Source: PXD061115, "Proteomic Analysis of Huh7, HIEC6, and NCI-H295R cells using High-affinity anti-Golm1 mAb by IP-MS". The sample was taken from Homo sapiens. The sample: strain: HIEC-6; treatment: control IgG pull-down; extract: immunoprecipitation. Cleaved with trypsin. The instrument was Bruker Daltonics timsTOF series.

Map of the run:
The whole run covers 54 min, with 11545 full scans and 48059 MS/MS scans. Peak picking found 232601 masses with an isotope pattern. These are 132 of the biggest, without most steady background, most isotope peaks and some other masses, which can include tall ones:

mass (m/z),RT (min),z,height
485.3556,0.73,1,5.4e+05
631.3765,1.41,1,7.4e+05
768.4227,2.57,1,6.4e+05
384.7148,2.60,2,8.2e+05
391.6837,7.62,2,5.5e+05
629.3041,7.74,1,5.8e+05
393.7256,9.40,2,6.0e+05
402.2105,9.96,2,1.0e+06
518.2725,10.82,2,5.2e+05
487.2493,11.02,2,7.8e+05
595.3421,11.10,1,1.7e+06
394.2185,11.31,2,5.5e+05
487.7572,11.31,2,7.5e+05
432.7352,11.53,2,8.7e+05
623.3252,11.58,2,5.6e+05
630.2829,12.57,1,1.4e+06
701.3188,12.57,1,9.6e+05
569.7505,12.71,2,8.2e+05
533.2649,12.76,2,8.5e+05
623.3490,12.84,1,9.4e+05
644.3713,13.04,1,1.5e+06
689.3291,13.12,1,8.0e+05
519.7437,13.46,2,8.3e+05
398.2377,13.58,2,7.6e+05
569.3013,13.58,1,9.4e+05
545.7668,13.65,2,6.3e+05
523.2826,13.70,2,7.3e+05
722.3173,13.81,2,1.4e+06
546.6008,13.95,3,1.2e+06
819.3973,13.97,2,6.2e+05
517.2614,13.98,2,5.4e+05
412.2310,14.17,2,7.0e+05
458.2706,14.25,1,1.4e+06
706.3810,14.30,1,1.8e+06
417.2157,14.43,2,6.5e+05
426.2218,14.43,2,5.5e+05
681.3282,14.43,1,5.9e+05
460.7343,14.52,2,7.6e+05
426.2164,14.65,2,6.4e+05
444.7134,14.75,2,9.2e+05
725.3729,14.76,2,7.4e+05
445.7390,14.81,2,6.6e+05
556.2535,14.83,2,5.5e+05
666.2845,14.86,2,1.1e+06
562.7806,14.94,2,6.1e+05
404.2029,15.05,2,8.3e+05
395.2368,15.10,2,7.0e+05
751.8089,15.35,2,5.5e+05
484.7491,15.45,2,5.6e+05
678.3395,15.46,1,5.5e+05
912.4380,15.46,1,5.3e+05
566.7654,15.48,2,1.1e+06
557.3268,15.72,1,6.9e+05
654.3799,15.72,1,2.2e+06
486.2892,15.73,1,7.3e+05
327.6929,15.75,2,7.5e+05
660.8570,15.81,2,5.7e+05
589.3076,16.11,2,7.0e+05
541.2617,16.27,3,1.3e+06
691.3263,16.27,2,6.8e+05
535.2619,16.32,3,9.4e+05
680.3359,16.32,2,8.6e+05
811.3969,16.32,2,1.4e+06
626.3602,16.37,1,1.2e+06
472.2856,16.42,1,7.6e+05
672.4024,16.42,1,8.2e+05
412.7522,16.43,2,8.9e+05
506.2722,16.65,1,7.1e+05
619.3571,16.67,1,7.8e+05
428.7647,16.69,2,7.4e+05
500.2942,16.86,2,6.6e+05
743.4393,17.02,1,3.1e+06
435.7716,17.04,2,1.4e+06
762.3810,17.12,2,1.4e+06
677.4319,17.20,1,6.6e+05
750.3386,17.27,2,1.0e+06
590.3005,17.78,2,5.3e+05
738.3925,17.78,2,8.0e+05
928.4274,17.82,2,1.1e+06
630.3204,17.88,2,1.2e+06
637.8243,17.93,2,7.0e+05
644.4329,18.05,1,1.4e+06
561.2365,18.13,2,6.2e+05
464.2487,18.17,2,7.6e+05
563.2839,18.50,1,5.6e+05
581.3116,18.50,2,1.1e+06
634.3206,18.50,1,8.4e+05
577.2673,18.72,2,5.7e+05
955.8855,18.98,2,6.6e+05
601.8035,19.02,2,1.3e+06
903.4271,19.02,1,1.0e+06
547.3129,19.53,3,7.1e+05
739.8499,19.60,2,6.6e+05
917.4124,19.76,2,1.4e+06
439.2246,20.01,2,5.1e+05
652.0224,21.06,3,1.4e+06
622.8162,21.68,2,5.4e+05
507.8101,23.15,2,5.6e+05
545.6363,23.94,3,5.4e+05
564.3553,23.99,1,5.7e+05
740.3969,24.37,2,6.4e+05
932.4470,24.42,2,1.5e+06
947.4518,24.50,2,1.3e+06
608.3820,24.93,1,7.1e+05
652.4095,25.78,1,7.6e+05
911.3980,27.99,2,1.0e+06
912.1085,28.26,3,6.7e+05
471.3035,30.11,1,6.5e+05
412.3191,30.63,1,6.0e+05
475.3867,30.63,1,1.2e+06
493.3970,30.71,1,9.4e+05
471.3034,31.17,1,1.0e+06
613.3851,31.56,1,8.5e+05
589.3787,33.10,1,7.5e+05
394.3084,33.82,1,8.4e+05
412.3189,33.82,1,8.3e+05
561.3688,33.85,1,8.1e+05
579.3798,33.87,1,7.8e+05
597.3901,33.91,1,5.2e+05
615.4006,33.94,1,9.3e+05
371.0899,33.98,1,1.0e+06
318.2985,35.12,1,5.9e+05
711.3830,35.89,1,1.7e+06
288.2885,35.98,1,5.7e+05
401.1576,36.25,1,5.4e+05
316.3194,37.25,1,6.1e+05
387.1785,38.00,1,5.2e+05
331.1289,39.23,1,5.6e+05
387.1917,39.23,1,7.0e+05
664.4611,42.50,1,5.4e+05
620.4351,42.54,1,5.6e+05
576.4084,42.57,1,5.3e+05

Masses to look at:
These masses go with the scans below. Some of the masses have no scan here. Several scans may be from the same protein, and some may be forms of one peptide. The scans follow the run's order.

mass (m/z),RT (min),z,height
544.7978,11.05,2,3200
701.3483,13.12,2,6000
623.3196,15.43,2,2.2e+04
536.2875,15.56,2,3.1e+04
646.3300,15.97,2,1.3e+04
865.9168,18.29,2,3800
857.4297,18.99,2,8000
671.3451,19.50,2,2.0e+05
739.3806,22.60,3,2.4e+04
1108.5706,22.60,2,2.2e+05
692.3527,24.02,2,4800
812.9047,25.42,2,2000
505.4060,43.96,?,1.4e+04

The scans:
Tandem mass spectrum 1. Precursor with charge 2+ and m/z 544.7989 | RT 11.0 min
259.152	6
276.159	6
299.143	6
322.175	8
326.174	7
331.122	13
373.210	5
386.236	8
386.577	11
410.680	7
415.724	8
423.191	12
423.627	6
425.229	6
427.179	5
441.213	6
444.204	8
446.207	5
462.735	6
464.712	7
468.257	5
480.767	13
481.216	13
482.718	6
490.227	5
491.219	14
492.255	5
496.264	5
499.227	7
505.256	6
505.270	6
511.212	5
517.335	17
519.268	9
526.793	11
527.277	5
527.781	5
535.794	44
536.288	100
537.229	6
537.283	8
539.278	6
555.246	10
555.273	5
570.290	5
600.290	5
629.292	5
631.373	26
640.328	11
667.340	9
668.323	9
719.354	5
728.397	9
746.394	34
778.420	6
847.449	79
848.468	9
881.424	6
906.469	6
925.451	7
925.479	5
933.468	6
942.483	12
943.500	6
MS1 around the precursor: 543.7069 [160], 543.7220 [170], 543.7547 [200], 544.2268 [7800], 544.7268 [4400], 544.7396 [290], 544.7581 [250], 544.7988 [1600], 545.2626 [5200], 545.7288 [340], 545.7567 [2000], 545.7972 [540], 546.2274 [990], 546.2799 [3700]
Assignment: QLTDNLKEK, probability 99%
Protein: CD109 antigen (CD109, Q6YHK3)
Annotated peaks: 536.288 is prec-NH3 2+, 847.449 is y7, 535.794 is prec-H2O 2+, 746.394 is y6, 631.373 is y5, 517.335 is y4, 480.767 is y8 2+, 331.122 is internal TDN, 942.483 is b8, 555.246 is b5-NH3, 668.323 is b6-NH3, 728.397 is y6-H2O, 667.340 is b6-H2O, 386.236 is y3-H2O, 415.724 is y7-NH3 2+, 444.204 is internal LTDN, 925.451 is b8-NH3, 326.174 is b3-NH3, 943.500 is y8-NH3, 276.159 is y2, 462.735 is b8-H2O 2+

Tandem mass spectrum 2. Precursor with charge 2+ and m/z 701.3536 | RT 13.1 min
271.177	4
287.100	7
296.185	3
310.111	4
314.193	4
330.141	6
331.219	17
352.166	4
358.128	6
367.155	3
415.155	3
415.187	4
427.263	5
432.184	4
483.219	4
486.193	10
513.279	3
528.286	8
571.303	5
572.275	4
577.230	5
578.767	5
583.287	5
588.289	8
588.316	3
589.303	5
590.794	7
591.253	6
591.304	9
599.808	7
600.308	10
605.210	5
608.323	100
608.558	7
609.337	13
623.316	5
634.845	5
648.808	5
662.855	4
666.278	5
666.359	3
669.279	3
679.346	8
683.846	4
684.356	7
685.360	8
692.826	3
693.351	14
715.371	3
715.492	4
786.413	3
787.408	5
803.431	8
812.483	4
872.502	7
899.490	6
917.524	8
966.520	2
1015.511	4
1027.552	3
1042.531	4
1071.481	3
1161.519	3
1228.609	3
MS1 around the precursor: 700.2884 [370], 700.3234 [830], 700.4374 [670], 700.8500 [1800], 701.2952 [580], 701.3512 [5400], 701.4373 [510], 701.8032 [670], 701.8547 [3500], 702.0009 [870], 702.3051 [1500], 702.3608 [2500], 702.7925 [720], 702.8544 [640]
Assignment: ADGNQLTLEERR, probability 90%
Protein: CD109 antigen (CD109, Q6YHK3)
Annotated peaks: 608.323 is y10 2+, 331.219 is y2, 486.193 is b5, 685.360 is y5-NH3, 803.431 is y6, 287.100 is internal DGN, 599.808 is y10-NH3 2+, 899.490 is y7-NH3, 589.303 is y4, 314.193 is y2-NH3, 572.275 is y4-NH3, 786.413 is y6-NH3, 415.155 is internal DGNQ, 1027.552 is y8-NH3, 1071.481 is b10

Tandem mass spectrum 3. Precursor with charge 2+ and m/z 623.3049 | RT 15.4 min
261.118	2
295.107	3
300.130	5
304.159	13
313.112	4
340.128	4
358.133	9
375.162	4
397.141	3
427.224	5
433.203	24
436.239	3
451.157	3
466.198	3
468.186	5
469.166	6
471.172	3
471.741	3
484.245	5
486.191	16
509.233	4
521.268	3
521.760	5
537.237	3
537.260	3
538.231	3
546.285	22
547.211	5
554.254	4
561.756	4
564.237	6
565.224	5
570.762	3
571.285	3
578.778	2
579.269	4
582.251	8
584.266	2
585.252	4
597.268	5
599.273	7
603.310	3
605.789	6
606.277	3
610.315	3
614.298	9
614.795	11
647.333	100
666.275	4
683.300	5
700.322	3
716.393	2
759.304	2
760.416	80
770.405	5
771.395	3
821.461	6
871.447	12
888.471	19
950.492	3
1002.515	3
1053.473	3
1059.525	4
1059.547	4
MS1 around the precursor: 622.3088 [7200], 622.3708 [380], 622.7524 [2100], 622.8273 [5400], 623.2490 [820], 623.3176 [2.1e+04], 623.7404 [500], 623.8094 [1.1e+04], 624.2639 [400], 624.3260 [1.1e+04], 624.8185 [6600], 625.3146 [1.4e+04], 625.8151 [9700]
Compared with scan 2, the neutral mass is about 156.10 Da lighter. Shared peaks include that scan's b5. Shifted by that mass: that scan's y4 to 433.203 (y3 here), y6 to 647.333 (y5 here).
Assignment: ADGNQLTLEER, probability 99%
Protein: CD109 antigen (CD109, Q6YHK3)
Annotated peaks: 647.333 is y5, 760.416 is y6, 433.203 is y3, 546.285 is y4, 888.471 is y7, 486.191 is b5, 304.159 is y2, 871.447 is y7-NH3, 614.795 is prec-NH3 2+, 614.298 is prec-H2O 2+, 358.133 is b4, 582.251 is b6-NH3, 599.273 is b6, 469.166 is b5-NH3, 468.186 is b5-H2O, 300.130 is internal GNQ, 683.300 is b7-NH3, 521.760 is y9-NH3 2+, 340.128 is b4-H2O, 1059.547 is y9, 579.269 is y10-NH3 2+, 521.268 is y9-H2O 2+, 1002.515 is y8, 700.322 is b7, 1053.473 is b10-H2O, 578.778 is y10-H2O 2+

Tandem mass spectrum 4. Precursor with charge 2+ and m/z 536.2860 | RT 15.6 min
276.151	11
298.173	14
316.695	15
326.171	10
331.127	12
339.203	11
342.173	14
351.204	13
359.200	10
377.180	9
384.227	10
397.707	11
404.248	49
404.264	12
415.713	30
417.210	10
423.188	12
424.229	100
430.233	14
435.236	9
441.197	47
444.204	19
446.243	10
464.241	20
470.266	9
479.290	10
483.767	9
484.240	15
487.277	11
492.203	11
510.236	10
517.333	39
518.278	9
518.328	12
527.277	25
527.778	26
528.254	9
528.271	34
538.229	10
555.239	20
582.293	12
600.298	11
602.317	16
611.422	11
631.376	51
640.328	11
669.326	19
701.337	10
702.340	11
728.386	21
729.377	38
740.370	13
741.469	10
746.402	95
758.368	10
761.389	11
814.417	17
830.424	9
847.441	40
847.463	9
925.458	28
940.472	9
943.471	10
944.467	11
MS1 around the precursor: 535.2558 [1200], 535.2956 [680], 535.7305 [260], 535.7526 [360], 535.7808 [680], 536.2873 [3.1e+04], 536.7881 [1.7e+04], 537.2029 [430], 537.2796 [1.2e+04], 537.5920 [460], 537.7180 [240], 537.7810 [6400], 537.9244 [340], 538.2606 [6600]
Compared with scan 1, this peptide measures about 17.03 Da lighter. Recurring here: scan 1's y2, y4, y5 and y6. Moved by the same mass: that scan's b8 to 925.458.
Assignment: [-17.0265]-QLTDNLKEK, probability 99%
Protein: CD109 antigen (CD109, Q6YHK3)
Annotated peaks: 424.229 is y7 2+, 746.402 is y6, 631.376 is y5, 404.248 is y3, 441.197 is b4, 517.333 is y4, 729.377 is y6-NH3, 415.713 is y7-NH3 2+, 925.458 is b8, 527.778 is prec-NH3 2+, 527.277 is prec-H2O 2+, 728.386 is y6-H2O, 555.239 is b5, 444.204 is internal LTDN, 298.173 is a3, 331.127 is internal TDN, 423.188 is b4-H2O, 276.151 is y2, 326.171 is b3, 830.424 is y7-NH3

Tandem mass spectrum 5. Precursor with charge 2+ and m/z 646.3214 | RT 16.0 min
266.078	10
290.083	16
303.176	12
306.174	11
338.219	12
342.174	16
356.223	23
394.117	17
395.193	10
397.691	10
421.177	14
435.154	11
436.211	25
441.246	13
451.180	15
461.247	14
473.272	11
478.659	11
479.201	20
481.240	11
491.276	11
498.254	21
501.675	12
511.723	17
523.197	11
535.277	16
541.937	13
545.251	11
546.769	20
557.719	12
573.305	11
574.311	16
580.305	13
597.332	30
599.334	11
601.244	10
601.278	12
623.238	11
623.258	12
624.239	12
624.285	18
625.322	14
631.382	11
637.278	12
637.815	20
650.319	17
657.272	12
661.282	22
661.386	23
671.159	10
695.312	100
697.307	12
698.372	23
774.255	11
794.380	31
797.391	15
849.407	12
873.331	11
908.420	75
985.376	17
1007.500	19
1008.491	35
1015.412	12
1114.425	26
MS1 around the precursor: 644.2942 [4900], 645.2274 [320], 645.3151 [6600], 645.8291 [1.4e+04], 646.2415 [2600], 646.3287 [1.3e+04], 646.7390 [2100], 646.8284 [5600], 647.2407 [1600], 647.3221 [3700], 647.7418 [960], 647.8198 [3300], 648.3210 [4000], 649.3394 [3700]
Assignment: GVGAVNVC[+57.0215]VSSSR, probability 99%
Annotated peaks: 695.312 is y6, 908.420 is y8, 794.380 is y7, 597.332 is b7, 436.211 is y4, 637.815 is prec-NH3 2+, 1007.500 is y9, 535.277 is y5, 342.174 is internal GAVN, 580.305 is b7-NH3, 481.240 is b6-NH3, 397.691 is y7 2+

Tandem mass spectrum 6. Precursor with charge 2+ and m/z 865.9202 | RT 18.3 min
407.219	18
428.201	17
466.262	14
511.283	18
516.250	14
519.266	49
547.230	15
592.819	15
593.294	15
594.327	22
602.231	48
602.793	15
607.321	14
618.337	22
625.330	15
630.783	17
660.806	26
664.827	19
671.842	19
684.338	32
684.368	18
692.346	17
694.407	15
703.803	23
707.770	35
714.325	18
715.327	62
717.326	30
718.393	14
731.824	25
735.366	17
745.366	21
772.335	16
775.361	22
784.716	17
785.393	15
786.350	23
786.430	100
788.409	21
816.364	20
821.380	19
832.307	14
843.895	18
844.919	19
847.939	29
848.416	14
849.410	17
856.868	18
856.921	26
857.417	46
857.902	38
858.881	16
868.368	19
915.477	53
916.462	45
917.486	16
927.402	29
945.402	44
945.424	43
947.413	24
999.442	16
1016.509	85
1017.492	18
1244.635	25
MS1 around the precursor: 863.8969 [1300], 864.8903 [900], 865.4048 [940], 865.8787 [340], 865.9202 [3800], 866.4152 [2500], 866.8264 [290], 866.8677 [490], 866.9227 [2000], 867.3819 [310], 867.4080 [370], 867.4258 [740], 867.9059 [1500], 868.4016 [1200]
Assignment: AGDKDDITEPAVC[+57.0215]ALR, probability 90%
Protein: Junction plakoglobin (JUP, P14923)
Annotated peaks: 786.430 is y7, 1016.509 is y9, 715.327 is b7, 915.477 is y8, 519.266 is y4, 602.231 is b6, 857.417 is prec-NH3 2+, 945.424 is b9, 927.402 is b9-H2O, 856.921 is prec-H2O 2+, 1244.635 is y11, 618.337 is y5, 816.364 is b8, 735.366 is y13-H2O 2+

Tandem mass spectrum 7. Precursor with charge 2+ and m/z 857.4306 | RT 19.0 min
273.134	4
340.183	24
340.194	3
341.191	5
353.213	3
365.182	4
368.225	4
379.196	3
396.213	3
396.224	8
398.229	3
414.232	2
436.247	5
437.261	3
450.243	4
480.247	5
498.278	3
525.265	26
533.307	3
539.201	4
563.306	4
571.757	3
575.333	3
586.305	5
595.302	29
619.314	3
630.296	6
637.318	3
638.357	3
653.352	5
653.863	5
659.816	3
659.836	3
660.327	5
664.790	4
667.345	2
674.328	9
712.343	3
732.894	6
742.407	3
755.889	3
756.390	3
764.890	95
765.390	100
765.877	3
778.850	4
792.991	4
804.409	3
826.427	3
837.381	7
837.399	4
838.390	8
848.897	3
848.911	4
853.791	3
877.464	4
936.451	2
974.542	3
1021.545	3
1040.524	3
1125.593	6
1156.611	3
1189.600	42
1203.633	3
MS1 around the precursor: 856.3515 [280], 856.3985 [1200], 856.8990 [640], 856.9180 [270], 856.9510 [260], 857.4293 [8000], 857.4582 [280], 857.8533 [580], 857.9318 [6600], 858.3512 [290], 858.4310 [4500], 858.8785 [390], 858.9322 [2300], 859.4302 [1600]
Assignment: GQPLEPK[+27.9949]VYTM[+15.9949]GPPR, probability 35% or another sequence or form, probability 65%
Annotated peaks: 765.390 is y13 2+ isotope, 764.890 is y13 2+, 1189.600 is y10, 595.302 is y10 2+, 525.265 is b5, 340.183 is internal PLE, 674.328 is y6, 396.224 is b4, 732.894 is y13-CH4SO 2+, 586.305 is y10-H2O 2+, 877.464 is b8, 563.306 is y10-CH4SO 2+, 848.911 is prec-NH3 2+, 837.399 is y7, 756.390 is y13-NH3 2+, 1040.524 is b9, 755.889 is y13-H2O 2+, 659.836 is y11 2+, 379.196 is b4-NH3, 936.451 is y8

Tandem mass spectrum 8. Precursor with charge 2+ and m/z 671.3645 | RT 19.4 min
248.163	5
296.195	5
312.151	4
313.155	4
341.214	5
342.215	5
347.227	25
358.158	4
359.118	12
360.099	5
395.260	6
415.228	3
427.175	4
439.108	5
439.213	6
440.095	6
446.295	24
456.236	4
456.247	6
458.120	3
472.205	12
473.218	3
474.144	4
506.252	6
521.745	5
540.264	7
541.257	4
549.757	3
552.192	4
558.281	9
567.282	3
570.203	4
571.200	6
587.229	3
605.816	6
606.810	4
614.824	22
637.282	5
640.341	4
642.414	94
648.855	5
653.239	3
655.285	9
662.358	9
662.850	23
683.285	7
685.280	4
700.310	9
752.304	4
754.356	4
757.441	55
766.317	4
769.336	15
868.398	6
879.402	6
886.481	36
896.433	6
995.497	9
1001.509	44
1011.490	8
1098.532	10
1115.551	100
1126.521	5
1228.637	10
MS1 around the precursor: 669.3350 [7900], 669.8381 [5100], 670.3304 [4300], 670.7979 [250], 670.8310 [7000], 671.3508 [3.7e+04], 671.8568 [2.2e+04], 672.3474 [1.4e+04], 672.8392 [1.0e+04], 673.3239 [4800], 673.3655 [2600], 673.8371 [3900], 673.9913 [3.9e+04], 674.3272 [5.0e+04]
Assignment: LLNDEDPVVVTK, probability 99%
Protein: Junction plakoglobin (JUP, P14923)
Annotated peaks: 1115.551 is y10, 642.414 is y6, 757.441 is y7, 1001.509 is y9, 886.481 is y8, 347.227 is y3, 446.295 is y4, 662.850 is prec-NH3 2+, 614.824 is y11 2+, 359.118 is internal NDE, 1098.532 is y10-NH3, 1228.637 is y11, 558.281 is y10 2+, 995.497 is b9, 662.358 is prec-H2O 2+, 700.310 is b6, 683.285 is b6-NH3, 605.816 is y11-H2O 2+, 439.213 is b4-NH3, 456.247 is b4, 879.402 is b8-NH3, 395.260 is internal PVVV, 896.433 is b8, 248.163 is y2, 360.099 is internal DED, 296.195 is internal PVV, 341.214 is b3, 474.144 is internal NDED, 312.151 is internal DPV

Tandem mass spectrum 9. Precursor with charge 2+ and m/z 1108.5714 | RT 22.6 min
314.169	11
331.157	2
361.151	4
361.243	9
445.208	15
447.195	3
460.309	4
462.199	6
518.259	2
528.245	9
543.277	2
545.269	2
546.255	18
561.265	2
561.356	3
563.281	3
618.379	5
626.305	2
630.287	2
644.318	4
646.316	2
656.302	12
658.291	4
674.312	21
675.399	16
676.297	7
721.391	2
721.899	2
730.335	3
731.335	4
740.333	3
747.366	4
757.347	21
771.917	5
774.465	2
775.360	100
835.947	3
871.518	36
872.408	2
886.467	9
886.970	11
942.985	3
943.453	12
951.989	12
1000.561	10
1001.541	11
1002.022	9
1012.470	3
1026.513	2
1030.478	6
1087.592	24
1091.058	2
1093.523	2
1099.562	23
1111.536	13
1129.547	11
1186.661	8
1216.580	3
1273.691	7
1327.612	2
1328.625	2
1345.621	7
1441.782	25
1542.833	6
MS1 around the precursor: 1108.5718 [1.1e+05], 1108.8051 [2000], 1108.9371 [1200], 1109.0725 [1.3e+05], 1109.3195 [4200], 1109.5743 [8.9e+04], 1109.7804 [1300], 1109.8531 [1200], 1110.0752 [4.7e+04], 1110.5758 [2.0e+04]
Assignment: DVVMTQTPASVSEPVGGTVTIK, probability 99%
Annotated peaks: 775.360 is b7, 871.518 is y9, 1441.782 is y15, 1087.592 is y11, 1099.562 is prec-H2O 2+, 757.347 is b7-H2O, 674.312 is b6, 546.255 is b5, 675.399 is y7, 445.208 is b4, 1111.536 is b11-H2O, 943.453 is b9, 656.302 is b6-H2O, 951.989 is y19 2+, 886.970 is y18 2+ isotope, 314.169 is b3, 1129.547 is b11, 1000.561 is y10, 528.245 is b5-H2O, 361.243 is y3, 886.467 is y18 2+, 1186.661 is y12, 1273.691 is y13, 1345.621 is b13, 1542.833 is y16, 462.199 is internal MTQT, 1030.478 is b10, 771.917 is y16 2+, 618.379 is y6, 747.366 is a7, 460.309 is y4, 361.151 is internal MTQ, 1216.580 is b12, 1012.470 is b10-H2O, 561.356 is y5, 942.985 is y19-H2O 2+, 835.947 is y17 2+, 1328.625 is b13-H2O isotope, 646.316 is a6, 721.899 is y15 2+ isotope, 518.259 is a5, 331.157 is internal TQT, 872.408 is b8, 774.465 is y8, 1327.612 is b13-H2O, 721.391 is y15 2+

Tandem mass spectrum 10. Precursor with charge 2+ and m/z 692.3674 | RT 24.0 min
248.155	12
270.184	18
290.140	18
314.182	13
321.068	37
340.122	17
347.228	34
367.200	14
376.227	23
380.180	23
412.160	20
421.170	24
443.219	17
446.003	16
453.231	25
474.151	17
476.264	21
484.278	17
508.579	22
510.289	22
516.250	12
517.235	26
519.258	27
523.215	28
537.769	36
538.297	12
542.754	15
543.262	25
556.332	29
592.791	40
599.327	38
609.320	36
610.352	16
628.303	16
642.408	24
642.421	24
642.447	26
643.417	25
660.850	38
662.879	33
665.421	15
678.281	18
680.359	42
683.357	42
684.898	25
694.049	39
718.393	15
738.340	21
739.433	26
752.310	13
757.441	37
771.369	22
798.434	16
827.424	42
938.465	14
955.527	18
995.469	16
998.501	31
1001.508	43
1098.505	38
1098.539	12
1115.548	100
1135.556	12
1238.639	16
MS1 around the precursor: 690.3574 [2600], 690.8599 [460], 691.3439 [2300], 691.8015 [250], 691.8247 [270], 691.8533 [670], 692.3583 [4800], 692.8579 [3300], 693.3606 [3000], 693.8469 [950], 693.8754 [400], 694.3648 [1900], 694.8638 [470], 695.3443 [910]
Against scan 8, the neutral mass is about 42.01 Da heavier. The peaks in common include scan 8's y3, y6, y7, y9 and y10.
Assignment: [+42.0106]-LLNDEDPVVVTK, probability 85% or another sequence or form, probability 15%
Protein: Junction plakoglobin (JUP, P14923)
Annotated peaks: 1115.548 is y10, 1001.508 is y9, 683.357 is prec-H2O 2+, 757.441 is y7, 347.228 is y3, 739.433 is y7-H2O, 642.421 is y6, 1098.539 is y10-NH3

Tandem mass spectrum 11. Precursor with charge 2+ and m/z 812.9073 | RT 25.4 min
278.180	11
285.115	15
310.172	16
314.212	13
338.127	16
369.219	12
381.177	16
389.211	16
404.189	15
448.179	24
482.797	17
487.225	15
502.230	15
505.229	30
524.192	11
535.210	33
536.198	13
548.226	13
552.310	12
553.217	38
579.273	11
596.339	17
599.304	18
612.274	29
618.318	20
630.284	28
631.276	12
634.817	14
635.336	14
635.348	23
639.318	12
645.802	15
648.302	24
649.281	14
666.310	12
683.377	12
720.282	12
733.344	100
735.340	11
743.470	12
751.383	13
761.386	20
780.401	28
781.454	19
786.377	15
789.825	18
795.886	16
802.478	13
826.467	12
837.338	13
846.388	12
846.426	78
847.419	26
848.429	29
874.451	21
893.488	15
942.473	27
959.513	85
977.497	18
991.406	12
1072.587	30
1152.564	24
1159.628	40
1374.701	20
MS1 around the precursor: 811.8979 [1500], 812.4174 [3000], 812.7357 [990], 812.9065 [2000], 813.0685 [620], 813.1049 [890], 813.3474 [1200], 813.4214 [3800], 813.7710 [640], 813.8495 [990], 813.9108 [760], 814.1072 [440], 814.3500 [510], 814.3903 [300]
Assignment: SYSQSILLDLTDNR, probability 99%
Protein: CD109 antigen (CD109, Q6YHK3)
Annotated peaks: 733.344 is y6, 959.513 is y8, 846.426 is y7, 1159.628 is y10, 553.217 is b5, 535.210 is b5-H2O, 1072.587 is y9, 505.229 is y4, 942.473 is y8-NH3, 448.179 is b4-H2O, 648.302 is b6-H2O, 635.348 is y11-H2O 2+, 874.451 is b8-H2O, 761.386 is b7-H2O, 1374.701 is y12, 618.318 is y5, 487.225 is y4-H2O, 404.189 is y3, 649.281 is b6-NH3, 536.198 is b5-NH3, 666.310 is b6

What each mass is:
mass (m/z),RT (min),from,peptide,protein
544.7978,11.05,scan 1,QLTDNLKEK,CD109
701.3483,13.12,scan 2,ADGNQLTLEERR,CD109
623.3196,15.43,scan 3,ADGNQLTLEER,CD109
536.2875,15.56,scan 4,[-17.0265]-QLTDNLKEK,CD109
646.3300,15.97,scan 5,GVGAVNVC[+57.0215]VSSSR,-
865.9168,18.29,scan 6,AGDKDDITEPAVC[+57.0215]ALR,JUP
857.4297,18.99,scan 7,GQPLEPK[+27.9949]VYTM[+15.9949]GPPR (only a guess),-
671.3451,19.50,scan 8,LLNDEDPVVVTK,JUP
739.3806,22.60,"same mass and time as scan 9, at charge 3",DVVMTQTPASVSEPVGGTVTIK,-
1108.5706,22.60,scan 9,DVVMTQTPASVSEPVGGTVTIK,-
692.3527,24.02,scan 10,[+42.0106]-LLNDEDPVVVTK,JUP
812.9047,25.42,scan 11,SYSQSILLDLTDNR,CD109
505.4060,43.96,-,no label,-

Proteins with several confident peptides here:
- Scans 1, 2, 3, 4 and 11: 4 peptides of CD109 antigen (CD109, Q6YHK3). These scans cover residues 375-386, 859-872 and 944-952 of its 1445 residues.
- Scans 6, 8 and 10: 2 peptides of Junction plakoglobin (JUP, P14923). These scans cover residues 150-161 and 445-460 of its 745 residues.